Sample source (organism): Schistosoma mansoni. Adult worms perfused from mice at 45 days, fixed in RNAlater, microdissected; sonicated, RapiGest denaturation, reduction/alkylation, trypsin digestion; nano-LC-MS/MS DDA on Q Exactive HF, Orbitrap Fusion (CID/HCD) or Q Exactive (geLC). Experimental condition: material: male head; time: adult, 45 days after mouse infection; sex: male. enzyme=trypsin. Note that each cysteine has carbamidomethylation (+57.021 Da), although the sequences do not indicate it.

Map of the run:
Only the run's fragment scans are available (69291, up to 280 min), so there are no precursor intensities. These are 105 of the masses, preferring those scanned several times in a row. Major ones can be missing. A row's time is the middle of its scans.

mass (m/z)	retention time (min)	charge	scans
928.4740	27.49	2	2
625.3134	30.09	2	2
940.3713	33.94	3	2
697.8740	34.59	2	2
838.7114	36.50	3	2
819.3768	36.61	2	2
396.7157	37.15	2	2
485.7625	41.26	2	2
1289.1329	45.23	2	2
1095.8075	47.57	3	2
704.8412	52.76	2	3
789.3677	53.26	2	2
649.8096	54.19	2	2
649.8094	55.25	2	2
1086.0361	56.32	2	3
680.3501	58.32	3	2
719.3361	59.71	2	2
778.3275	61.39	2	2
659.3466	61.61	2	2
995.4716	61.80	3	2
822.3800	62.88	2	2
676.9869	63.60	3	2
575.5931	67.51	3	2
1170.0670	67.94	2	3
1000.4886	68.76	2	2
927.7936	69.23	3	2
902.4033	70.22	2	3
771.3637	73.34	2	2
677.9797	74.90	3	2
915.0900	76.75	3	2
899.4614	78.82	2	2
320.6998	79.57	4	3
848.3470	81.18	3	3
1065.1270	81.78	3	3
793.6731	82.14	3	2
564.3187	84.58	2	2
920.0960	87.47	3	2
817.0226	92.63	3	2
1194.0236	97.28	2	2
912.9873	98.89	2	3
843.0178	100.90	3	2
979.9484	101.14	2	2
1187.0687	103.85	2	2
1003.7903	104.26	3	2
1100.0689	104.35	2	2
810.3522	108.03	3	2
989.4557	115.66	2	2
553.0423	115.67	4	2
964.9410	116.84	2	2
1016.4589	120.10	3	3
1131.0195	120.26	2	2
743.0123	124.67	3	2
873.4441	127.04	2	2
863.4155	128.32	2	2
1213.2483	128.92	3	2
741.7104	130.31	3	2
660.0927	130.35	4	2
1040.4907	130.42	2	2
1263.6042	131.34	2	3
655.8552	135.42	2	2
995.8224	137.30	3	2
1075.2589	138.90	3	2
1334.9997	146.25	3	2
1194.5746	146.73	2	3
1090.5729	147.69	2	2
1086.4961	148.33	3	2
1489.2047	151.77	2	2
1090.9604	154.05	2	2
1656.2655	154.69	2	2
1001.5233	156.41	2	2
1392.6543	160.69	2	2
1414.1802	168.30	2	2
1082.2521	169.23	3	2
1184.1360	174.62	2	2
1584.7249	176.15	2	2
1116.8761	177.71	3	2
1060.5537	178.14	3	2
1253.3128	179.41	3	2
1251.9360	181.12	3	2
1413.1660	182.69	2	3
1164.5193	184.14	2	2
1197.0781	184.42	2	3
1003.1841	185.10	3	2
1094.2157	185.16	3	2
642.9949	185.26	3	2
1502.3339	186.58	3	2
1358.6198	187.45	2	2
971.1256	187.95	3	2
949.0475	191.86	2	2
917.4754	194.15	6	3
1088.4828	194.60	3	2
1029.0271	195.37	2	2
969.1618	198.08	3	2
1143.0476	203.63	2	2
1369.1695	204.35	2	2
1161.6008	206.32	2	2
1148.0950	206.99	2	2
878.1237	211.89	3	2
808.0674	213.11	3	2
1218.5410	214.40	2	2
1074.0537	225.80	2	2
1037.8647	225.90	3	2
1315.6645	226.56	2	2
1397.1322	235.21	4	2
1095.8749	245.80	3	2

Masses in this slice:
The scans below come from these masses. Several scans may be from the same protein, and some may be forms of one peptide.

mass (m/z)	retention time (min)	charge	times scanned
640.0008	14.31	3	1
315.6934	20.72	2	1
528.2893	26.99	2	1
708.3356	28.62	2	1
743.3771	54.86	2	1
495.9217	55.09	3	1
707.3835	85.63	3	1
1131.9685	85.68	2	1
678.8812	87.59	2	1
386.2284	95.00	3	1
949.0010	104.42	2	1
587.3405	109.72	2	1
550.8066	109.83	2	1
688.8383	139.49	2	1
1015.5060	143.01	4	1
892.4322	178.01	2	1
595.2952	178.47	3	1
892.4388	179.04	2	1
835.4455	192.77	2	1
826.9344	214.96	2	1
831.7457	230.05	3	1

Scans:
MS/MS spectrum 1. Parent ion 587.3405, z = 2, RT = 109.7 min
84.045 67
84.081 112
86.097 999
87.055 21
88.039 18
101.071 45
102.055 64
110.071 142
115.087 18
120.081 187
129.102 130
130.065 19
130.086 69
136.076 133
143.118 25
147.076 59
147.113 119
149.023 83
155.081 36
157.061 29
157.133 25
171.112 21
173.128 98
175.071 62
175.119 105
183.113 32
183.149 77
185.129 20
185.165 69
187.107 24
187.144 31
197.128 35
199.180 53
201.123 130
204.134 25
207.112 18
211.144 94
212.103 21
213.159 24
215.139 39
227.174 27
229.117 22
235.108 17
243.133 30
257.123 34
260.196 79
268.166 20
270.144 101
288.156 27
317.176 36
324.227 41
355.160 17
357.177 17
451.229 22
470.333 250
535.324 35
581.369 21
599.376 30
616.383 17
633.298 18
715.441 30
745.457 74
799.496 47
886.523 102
Annotated peaks:
y1	147.113
y2	260.196
y4	470.333
y5	599.376
y7	799.496
y8	886.523
b2	175.071
b3	288.156
y1-H2O	129.102
y1-NH3	130.086
y5-H2O	581.369
b2-H2O	157.061
b3-H2O	270.144
b4-H2O	357.177
a2	147.076
internal SL-CO	173.128
internal SL-H2O	183.113
internal PL-CO	183.149
internal LL-CO	199.180
internal SL	201.123
internal PL	211.144
internal LE-CO	215.139
internal LL	227.174
internal LE	243.133
internal PLL	324.227
immonium E-H2O	84.045
immonium K-NH3	84.081
immonium L/I	86.097
immonium E	102.055
Matches: {"SSLSSLEPLLK": "very high"}

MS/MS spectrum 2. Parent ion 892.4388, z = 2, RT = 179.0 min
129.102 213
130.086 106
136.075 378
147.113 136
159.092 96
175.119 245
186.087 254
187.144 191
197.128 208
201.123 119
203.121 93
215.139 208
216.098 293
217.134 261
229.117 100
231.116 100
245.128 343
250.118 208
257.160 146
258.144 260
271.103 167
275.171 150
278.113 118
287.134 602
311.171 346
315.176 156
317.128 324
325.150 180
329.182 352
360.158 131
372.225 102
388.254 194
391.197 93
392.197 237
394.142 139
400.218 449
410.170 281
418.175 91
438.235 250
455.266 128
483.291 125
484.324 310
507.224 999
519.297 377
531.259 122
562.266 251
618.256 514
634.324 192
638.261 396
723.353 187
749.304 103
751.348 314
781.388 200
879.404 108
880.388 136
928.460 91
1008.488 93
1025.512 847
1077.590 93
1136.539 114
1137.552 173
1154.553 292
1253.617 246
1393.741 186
Annotated peaks:
y1	147.113
y2	275.171
y3	388.254
y4	519.297
y5	634.324
y6	781.388
y7	928.460
y8	1025.512
y9	1154.553
y10	1253.617
b2	215.139
b3	329.182
b4	400.218
b5	531.259
y1-H2O	129.102
y1-NH3	130.086
y2-H2O	257.160
y2-NH3	258.144
y8-NH3	1008.488
y9-H2O	1136.539
b2-H2O	197.128
b3-H2O	311.171
a2	187.144
a4	372.225
internal TNA	287.134
internal NAM	317.128
internal MVE	360.158
internal PFF	392.197
internal FDM	394.142
internal FFD	410.170
internal TNAM	418.175
internal PFFD	507.224
internal PFFDM	638.261
internal PFFDML	751.348
Matches: {"LTNAMVEPFFDMLQK": "very high"}

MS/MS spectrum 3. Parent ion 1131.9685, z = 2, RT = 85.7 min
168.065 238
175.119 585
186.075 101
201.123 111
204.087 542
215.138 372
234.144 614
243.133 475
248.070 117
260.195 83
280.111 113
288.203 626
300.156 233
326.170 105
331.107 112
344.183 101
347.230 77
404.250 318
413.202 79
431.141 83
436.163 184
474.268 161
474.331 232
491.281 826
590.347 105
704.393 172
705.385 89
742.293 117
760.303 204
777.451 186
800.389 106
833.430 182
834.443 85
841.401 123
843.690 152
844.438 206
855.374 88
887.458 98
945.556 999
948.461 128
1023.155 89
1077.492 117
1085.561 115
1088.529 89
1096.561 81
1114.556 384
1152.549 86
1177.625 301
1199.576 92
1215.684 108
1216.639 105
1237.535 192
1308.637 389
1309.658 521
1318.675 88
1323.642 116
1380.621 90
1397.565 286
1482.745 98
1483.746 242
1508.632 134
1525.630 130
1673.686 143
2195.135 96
Annotated peaks:
y2	234.144
y3	347.230
y4	404.250
y5	491.281
y6	590.347
y7	704.393
y8	833.430
y9	948.461
y10	1077.492
y11	1237.535
y12	1397.565
y13	1525.630
b2	243.133
b3	344.183
b3-H2O	326.170
b4-H2O	413.202
a2	215.138
internal CFQ	436.163
Matches: {"IETSCFQCCEDENVSGISK": "very high"}

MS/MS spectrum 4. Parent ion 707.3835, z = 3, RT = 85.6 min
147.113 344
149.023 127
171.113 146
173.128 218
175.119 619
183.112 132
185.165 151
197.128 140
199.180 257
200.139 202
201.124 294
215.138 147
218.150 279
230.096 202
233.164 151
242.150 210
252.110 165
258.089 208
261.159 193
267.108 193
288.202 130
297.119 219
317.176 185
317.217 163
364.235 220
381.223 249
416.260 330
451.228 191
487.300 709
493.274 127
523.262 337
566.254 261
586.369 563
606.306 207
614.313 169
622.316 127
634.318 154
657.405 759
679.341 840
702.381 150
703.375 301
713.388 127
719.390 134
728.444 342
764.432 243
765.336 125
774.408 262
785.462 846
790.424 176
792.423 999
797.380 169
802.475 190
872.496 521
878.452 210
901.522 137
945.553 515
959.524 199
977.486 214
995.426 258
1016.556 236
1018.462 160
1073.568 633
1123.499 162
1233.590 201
Annotated peaks:
y1	147.113
y2	218.150
y3	317.217
y8	802.475
b2	201.124
b5	523.262
y2-H2O	200.139
b2-H2O	183.112
a2	173.128
Matches: {"LSAHNPELDKNVDSLGIVAK": "high"}
Another precursor seems to contribute: LIHEEGLPCGGSSGAAVAGAIR (3+, m/z 708.03): y1 175.119, y2 288.202, b3 364.235, y4 416.260, y5 487.300, b4 493.274, y6 586.369, b5 622.316, y7 657.405, b6 679.341, y8 728.444, y9 785.462, b7 792.423, y10 872.496, y11 959.524, y13 1073.568

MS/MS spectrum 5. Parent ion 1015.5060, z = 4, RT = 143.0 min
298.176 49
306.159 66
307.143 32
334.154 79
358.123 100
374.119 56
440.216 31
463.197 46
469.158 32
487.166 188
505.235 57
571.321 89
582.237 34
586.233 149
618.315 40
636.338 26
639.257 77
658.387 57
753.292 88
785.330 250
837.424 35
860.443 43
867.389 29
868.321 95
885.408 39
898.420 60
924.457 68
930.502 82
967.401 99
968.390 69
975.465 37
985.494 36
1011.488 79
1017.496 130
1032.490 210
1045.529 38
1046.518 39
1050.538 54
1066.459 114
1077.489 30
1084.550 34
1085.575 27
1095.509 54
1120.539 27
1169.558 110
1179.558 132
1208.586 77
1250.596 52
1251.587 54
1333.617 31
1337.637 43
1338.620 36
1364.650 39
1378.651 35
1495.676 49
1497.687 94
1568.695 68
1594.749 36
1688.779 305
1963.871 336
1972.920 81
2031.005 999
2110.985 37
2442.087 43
Annotated peaks:
y8	837.424
y9	924.457
y10	1011.488
y27^2+	1364.650
y12-NH3	1208.586
y16-H2O	1594.749
b19-H2O^2+	1050.538
Matches: {"KYYPHLLQSSIQDVSGVTTSIQDQSGTLSSTTSSSVQK isolated at M+1": "very low", "KYYPHLLQ(+0.98)SSIQDVSGVTTSIQDQSGTLSSTTSSSVQK": "very low"}

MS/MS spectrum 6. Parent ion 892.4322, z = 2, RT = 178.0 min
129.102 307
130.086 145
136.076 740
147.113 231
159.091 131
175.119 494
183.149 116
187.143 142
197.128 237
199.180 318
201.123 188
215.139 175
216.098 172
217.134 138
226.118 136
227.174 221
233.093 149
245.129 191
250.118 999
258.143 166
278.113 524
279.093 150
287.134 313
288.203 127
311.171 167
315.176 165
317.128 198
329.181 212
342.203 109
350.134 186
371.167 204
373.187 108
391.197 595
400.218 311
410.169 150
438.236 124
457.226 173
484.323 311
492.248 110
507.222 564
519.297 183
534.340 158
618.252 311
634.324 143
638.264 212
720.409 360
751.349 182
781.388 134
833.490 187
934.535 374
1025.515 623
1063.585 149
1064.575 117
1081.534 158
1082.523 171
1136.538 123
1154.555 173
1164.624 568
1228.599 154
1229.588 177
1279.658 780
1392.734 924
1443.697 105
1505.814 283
The same precursor as scan 2. Recurring here: scan 2's b3, b4, y1, y4, y5, y6, y8 and y9.
Annotated peaks:
y1	147.113
y4	519.297
y5	634.324
y6	781.388
y8	1025.515
y9	1154.555
b2	215.139
b3	329.181
b4	400.218
y1-H2O	129.102
y1-NH3	130.086
y2-NH3	258.143
y9-H2O	1136.538
b2-H2O	197.128
b3-H2O	311.171
a2	187.143
Matches: {"LTNAMVEPFFDMLQK": "high"}

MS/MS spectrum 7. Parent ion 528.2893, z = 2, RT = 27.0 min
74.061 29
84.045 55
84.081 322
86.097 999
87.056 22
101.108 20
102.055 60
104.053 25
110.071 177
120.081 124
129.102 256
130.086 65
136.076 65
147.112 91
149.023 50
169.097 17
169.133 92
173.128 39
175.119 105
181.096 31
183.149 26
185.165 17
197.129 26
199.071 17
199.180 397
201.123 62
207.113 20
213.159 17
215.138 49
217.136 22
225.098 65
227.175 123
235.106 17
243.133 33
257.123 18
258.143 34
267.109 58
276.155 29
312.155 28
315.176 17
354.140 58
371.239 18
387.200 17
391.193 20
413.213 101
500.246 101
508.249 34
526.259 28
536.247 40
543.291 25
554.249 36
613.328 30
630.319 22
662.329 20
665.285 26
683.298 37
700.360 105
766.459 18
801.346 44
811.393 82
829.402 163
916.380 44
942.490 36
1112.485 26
Annotated peaks:
y1	147.112
y2	276.155
y3	413.213
y4	500.246
y5	613.328
y6	700.360
y7	829.402
y8	942.490
b2	227.175
y1-H2O	129.102
y1-NH3	130.086
y2-H2O	258.143
y7-H2O	811.393
a2	199.180
internal SI-CO	173.128
internal SI	201.123
internal LE-CO	215.138
internal SH	225.098
internal LE	243.133
internal HE	267.109
internal SHE	354.140
immonium E-H2O	84.045
immonium K-NH3	84.081
immonium L/I	86.097
immonium K	101.108
immonium E	102.055
immonium H	110.071
Matches: {"LLESISHEK": "very high"}

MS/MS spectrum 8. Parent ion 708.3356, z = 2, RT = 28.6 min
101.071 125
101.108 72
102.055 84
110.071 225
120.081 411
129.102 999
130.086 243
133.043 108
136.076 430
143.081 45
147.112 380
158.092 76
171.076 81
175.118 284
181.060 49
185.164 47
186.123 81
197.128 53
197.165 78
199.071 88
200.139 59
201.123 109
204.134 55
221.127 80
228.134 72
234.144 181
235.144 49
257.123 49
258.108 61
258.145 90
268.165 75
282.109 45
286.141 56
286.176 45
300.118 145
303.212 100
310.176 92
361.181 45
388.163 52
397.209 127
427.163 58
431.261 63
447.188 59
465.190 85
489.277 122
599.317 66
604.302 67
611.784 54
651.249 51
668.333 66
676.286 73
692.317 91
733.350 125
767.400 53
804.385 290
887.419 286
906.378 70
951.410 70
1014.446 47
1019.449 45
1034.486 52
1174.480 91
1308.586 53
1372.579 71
Annotated peaks:
y1	147.112
y2	234.144
y3	397.209
y8	1014.446
y9	1174.480
b7	906.378
b8	1019.449
y1-H2O	129.102
y1-NH3	130.086
a1	101.108
immonium Q	101.071
immonium C(cam)	133.043
immonium Y	136.076
Matches: {"KICTDCQIYSK": "very high"}
Another precursor seems to contribute: ESTFM(+15.99)AEDADRK (2+, m/z 708.31): y2 303.212, y4 489.277, y5 604.302, y6 733.350, y7 804.385

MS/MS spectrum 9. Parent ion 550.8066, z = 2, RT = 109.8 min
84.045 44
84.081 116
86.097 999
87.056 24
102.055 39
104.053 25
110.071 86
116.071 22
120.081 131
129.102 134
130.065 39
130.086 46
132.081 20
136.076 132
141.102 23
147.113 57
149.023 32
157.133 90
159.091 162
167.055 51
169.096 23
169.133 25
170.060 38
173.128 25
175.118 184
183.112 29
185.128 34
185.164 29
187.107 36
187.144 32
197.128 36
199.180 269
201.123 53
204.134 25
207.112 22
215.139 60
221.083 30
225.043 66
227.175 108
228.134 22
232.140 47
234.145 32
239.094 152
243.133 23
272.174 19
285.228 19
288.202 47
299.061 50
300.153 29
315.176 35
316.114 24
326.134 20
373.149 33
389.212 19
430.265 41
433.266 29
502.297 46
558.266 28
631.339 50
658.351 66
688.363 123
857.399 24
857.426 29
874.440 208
Annotated peaks:
y1	175.118
y3	389.212
y4	502.297
y5	631.339
y6	688.363
y7	874.440
b2	227.175
a2	199.180
internal EI-CO	215.139
internal EI	243.133
internal GEI	300.153
internal WGE	373.149
immonium E-H2O	84.045
immonium L/I	86.097
immonium E	102.055
immonium W	159.091
Matches: {"IIWGEIVDR": "very high"}

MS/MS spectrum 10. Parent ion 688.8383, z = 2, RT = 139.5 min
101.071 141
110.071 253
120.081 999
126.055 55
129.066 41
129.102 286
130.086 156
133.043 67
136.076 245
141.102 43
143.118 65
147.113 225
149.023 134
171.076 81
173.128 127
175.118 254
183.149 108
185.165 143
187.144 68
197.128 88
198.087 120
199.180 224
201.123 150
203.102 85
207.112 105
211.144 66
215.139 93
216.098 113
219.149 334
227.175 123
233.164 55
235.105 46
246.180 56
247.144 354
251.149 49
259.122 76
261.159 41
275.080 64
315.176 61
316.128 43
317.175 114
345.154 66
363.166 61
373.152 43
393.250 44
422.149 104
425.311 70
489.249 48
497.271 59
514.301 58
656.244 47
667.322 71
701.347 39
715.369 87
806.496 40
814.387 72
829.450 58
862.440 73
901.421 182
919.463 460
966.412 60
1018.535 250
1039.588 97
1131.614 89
Annotated peaks:
y1	147.113
y2	246.180
y3	393.250
y5	667.322
y6	814.387
y7	901.421
b2	216.098
b3	363.166
y1-H2O	129.102
y1-NH3	130.086
b2-H2O	198.087
b3-H2O	345.154
b8-H2O	966.412
a1	101.071
internal FCN	422.149
immonium F	120.081
immonium C(cam)	133.043
Matches: {"QSFLSFCNFVK": "very high"}

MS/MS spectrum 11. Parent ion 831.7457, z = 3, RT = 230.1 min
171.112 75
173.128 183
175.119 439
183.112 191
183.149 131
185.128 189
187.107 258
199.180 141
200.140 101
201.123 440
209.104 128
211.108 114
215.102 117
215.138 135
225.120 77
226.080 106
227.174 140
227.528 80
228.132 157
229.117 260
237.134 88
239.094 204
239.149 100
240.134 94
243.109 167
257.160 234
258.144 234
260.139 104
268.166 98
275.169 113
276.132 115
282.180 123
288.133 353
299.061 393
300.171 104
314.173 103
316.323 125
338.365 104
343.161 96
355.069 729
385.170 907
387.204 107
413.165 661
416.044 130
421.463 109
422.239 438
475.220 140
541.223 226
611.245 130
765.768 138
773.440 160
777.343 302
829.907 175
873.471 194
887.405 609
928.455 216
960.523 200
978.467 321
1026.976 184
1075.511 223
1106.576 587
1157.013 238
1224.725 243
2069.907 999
Annotated peaks: no ion series assigned
Matches: unidentified

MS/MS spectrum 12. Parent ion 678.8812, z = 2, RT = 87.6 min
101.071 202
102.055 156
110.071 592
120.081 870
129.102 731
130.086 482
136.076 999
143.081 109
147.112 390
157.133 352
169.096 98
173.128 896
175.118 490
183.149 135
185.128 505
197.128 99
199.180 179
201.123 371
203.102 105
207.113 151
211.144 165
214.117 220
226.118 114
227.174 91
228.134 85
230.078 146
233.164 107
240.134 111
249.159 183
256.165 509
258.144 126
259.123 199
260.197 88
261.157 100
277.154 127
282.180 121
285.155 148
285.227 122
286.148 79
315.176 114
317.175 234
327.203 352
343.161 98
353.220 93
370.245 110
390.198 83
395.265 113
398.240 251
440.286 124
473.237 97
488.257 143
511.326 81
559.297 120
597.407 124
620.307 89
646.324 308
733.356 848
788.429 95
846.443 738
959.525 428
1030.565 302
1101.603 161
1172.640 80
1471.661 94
Annotated peaks:
y1	175.118
y4	488.257
y5	559.297
y6	646.324
y7	733.356
y8	846.443
y9	959.525
y10	1030.565
y11	1101.603
y12	1172.640
b2	185.128
b3	256.165
b4	327.203
b5	398.240
b6	511.326
y2-NH3	286.148
a2	157.133
a5	370.245
internal AAA	214.117
immonium Q	101.071
Matches: {"ALAAALLSSAGQQR": "very high"}

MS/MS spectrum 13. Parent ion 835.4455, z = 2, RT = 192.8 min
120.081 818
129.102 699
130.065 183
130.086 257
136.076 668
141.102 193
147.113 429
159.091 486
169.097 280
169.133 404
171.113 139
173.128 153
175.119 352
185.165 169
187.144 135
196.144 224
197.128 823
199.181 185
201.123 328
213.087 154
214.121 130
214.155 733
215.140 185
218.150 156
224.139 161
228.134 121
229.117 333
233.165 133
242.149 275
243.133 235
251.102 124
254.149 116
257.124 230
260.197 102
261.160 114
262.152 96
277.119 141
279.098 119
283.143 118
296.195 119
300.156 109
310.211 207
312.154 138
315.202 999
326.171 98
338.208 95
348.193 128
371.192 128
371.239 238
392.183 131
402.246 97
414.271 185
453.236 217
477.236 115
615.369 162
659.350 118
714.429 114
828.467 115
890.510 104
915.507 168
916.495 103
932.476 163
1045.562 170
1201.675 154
Annotated peaks:
y1	147.113
y2	218.150
y3	315.202
y4	414.271
b2	242.149
y1-H2O	129.102
y1-NH3	130.086
y2-NH3	201.123
b2-H2O	224.139
b3-NH3	338.208
b4-NH3	453.236
a2	214.155
internal EVP	326.171
internal FSL	348.193
internal LDY	392.183
internal SLFE	477.236
immonium F	120.081
immonium Y	136.076
Matches: {"QILDYFSLFEVPAK": "high"}

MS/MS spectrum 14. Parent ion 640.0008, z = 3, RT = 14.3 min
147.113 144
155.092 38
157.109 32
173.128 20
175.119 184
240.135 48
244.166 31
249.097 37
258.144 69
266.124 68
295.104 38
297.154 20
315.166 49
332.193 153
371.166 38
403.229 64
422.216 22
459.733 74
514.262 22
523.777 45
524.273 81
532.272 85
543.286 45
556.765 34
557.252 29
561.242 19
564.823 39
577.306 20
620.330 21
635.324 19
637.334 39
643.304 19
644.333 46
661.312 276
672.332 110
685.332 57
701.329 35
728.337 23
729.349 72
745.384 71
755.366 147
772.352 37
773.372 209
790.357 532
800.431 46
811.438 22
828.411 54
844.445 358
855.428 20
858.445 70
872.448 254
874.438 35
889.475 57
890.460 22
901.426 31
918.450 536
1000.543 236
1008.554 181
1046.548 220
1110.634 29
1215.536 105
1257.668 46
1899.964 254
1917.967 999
Annotated peaks: no ion series assigned
Matches: unidentified

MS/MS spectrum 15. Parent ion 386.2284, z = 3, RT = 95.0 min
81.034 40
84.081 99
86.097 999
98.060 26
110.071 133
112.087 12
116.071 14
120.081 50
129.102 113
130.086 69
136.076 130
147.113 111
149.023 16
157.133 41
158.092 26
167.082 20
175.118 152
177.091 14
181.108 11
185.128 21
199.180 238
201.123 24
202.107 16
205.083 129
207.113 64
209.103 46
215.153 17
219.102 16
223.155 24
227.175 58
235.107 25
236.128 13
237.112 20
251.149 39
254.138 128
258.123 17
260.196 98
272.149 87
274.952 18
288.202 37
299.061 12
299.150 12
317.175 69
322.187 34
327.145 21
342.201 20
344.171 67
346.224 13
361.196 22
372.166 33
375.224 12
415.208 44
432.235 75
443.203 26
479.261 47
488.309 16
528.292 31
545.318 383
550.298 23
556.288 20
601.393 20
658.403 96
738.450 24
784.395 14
Annotated peaks:
y1	147.113
y2	260.196
y3	375.224
y4	488.309
y5	601.393
y6	738.450
b2	185.128
b5	556.288
y1-H2O	129.102
y1-NH3	130.086
a2	157.133
a5	528.292
internal AHL	322.187
internal LLD	342.201
internal YAH	372.166
internal AYAH	443.203
internal HLLD	479.261
immonium K-NH3	84.081
immonium L/I	86.097
immonium H	110.071
immonium Y	136.076
Matches: {"IAYAHLLDLK": "very high"}

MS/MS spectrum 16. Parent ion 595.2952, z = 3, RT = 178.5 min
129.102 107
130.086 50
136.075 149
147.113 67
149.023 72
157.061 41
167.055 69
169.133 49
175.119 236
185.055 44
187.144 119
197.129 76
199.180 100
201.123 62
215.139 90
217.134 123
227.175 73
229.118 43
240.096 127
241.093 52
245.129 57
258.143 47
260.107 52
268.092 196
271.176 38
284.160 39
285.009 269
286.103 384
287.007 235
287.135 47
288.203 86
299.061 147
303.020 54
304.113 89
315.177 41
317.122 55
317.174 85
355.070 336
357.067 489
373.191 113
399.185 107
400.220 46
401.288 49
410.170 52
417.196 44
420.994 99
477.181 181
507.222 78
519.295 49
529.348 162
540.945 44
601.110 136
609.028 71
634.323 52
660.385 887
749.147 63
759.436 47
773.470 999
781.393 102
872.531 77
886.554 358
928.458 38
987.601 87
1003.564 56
Same neutral mass as scan 2, in a different charge state. The peaks in common include scan 2's b2, b4, y1, y4, y5, y6 and y7.
Annotated peaks:
y1	147.113
y4	519.295
y5	634.323
y6	781.393
y7	928.458
b2	215.139
b4	400.220
y1-H2O	129.102
y1-NH3	130.086
y2-NH3	258.143
b2-H2O	197.129
a2	187.144
Matches: {"LTNAMVEPFFDMLQK": "high"}

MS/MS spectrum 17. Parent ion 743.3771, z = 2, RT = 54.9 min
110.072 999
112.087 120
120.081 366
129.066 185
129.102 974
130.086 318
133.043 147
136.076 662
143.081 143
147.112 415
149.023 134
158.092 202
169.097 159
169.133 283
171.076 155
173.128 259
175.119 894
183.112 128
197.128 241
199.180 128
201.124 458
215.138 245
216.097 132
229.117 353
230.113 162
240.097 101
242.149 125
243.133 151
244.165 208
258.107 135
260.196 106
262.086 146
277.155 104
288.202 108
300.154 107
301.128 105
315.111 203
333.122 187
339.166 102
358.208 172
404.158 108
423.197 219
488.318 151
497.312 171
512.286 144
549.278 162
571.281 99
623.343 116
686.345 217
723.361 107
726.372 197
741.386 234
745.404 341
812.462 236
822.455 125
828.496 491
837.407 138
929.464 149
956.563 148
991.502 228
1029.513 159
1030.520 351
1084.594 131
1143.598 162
Annotated peaks:
y1	175.119
y5	549.278
y6	686.345
y9	1029.513
b2	216.097
y1-NH3	158.092
immonium H	110.072
immonium R-NH3	112.087
Matches: {"NTQLTELHMAATR": "high"}

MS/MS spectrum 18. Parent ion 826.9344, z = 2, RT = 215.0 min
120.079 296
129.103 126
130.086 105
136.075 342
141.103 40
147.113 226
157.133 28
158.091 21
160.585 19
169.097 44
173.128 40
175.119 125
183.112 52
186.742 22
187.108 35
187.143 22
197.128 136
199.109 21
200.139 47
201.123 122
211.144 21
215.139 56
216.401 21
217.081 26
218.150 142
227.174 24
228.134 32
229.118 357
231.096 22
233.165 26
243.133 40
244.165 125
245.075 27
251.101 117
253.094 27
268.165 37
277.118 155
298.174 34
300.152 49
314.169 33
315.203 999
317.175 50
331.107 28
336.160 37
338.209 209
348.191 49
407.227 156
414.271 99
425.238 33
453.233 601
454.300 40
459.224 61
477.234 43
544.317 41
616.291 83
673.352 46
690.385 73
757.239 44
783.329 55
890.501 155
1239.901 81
Relative to scan 13, this peptide measures about 17.02 Da lighter. The peaks in common include scan 13's y1, y2, y3 and y4.
Annotated peaks:
y1	147.113
y2	218.150
y3	315.203
y4	414.271
y6	690.385
y8	890.501
b3	338.209
b4	453.233
b5	616.291
y1-H2O	129.103
y1-NH3	130.086
y2-H2O	200.139
y2-NH3	201.123
y3-NH3	298.174
y6-NH3	673.352
a2	197.128
a4	425.238
internal PA-CO	141.103
internal PA	169.097
internal IL	227.174
internal LD	229.118
internal VPA	268.165
internal FE	277.118
internal FSL	348.191
internal SLFE	477.234
immonium F	120.079
immonium Y	136.075
Matches: {"(-17.03)-QILDYFSLFEVPAK": "very high"}

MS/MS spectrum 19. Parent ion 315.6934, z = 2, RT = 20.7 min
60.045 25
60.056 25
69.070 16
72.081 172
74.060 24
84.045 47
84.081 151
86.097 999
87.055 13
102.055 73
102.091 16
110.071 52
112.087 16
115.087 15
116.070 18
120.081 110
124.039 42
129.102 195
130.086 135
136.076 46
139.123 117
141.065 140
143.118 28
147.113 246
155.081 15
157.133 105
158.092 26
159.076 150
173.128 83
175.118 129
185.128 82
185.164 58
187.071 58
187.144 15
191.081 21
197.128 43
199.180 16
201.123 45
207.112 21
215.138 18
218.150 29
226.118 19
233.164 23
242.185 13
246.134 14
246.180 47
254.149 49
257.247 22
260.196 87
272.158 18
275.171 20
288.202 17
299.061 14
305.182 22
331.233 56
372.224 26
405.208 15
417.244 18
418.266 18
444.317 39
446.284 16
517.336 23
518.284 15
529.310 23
Annotated peaks: no ion series assigned
Matches: none found

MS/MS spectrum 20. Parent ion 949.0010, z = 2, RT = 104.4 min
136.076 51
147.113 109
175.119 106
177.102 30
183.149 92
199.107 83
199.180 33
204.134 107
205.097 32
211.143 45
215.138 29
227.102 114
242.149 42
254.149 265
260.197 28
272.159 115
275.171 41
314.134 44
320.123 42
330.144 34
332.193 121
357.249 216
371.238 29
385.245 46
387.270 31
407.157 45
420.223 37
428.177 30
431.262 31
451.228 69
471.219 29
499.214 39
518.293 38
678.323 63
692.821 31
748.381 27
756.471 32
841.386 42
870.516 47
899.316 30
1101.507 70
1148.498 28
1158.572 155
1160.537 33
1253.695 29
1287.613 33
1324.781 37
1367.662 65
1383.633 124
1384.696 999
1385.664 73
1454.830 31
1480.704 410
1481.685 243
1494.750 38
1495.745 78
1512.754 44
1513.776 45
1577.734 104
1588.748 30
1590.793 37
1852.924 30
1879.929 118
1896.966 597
Annotated peaks:
y1	175.119
y3	387.270
y6	756.471
y7	870.516
y11	1384.696
y12	1512.754
b3	272.159
b4	385.245
y11-NH3	1367.662
y12-H2O	1494.750
b3-H2O	254.149
a4	357.249
Matches: {"ASLLQPECQNQQLLVR": "high"}

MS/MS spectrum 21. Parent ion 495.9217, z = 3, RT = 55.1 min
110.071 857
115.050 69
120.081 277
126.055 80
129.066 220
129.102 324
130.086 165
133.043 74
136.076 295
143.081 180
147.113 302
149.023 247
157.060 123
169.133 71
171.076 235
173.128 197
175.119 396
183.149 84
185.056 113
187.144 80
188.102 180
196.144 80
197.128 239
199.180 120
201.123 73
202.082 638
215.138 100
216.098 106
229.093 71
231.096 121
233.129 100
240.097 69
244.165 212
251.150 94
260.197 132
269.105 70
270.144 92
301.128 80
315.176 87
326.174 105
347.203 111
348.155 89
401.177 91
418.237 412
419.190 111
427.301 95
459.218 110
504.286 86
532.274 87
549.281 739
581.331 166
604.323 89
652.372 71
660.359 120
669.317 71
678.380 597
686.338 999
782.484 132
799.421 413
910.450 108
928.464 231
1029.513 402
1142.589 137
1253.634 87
Same neutral mass as scan 17, in a different charge state and at about the same time. Recurring here: scan 17's b2, y1, y5, y6 and y9.
Annotated peaks:
y1	175.119
y3	347.203
y4	418.237
y5	549.281
y6	686.338
y7	799.421
y8	928.464
y9	1029.513
y10	1142.589
b2	216.098
y8-H2O	910.450
y11-NH3	1253.634
b6-H2O	669.317
a2	188.102
internal AA	143.081
internal LT-CO	187.144
internal LT-H2O	197.128
internal LT	215.138
internal TE	231.096
internal LH	251.150
internal HM	269.105
immonium H	110.071
Matches: {"NTQLTELHMAATR": "very high"}

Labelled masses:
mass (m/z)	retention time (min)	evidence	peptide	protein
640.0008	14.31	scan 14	no label	-
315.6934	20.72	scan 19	no label	-
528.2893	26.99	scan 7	LLESISHEK	Putative tropomodulin (G4VJX4)
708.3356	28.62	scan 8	KICTDCQIYSK	Tubulin polymerization-promoting protein (A0A3Q0KVG0)
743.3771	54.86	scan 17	NTQLTELHMAATR	Putative tropomodulin (G4VJX4)
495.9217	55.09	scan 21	NTQLTELHMAATR	Putative tropomodulin (G4VJX4)
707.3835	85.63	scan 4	LSAHNPELDKNVDSLGIVAK	NADH dehydrogenase [ubiquinone] 1 alpha subcomplex assembly factor 4 (A0AA82MWB6)
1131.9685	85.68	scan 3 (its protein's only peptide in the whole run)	IETSCFQCCEDENVSGISK	15 kDa selenoprotein (A0A5K4FCF6) (rests on one peptide)
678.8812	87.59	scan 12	ALAAALLSSAGQQR	COP9 signalosome complex subunit 4 (G4LX41)
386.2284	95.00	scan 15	IAYAHLLDLK	COP9 signalosome complex subunit 4 (G4LX41)
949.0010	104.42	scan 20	ASLLQPECQNQQLLVR	COP9 signalosome complex subunit 4 (G4LX41)
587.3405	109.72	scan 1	SSLSSLEPLLK	COP9 signalosome complex subunit 4 (G4LX41)
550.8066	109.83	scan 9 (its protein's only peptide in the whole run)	IIWGEIVDR	Putative oxalate:formate antiporter (A0A3Q0KME7) (rests on one peptide)
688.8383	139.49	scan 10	QSFLSFCNFVK	Tubulin polymerization-promoting protein (A0A3Q0KVG0)
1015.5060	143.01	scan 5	KYYPHLLQSSIQDVSGVTTSIQDQSGTLSSTTSSSVQK isolated at M+1 (only a guess)	COP9 signalosome complex subunit 4 (G4LX41), if the peptide is right
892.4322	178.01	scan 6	LTNAMVEPFFDMLQK	Putative tropomodulin (G4VJX4)
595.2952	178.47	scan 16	LTNAMVEPFFDMLQK	Putative tropomodulin (G4VJX4)
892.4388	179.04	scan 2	LTNAMVEPFFDMLQK	Putative tropomodulin (G4VJX4)
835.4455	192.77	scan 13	QILDYFSLFEVPAK	NADH dehydrogenase [ubiquinone] 1 alpha subcomplex assembly factor 4 (A0AA82MWB6)
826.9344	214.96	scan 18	(-17.03)-QILDYFSLFEVPAK	NADH dehydrogenase [ubiquinone] 1 alpha subcomplex assembly factor 4 (A0AA82MWB6)
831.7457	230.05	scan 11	no label	-

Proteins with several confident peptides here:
- Scans 1, 12, 15 and 20: 4 peptides of COP9 signalosome complex subunit 4 (G4LX41). These scans cover residues 170-185, 188-197, 229-242 and 276-286 of its 437 residues. Scan 5 may belong here too.
- Scans 2, 6, 7, 16, 17 and 21: 3 peptides of Putative tropomodulin (G4VJX4). These scans cover residues 230-257 and 279-287 of its 357 residues.
- Scans 4, 13 and 18: 2 peptides of NADH dehydrogenase [ubiquinone] 1 alpha subcomplex assembly factor 4 (A0AA82MWB6). These scans cover residues 52-71 and 157-170 of its 217 residues.
- Scans 8 and 10: 2 peptides of Tubulin polymerization-promoting protein (A0A3Q0KVG0). These scans cover residues 8-18 and 31-41 of its 165 residues.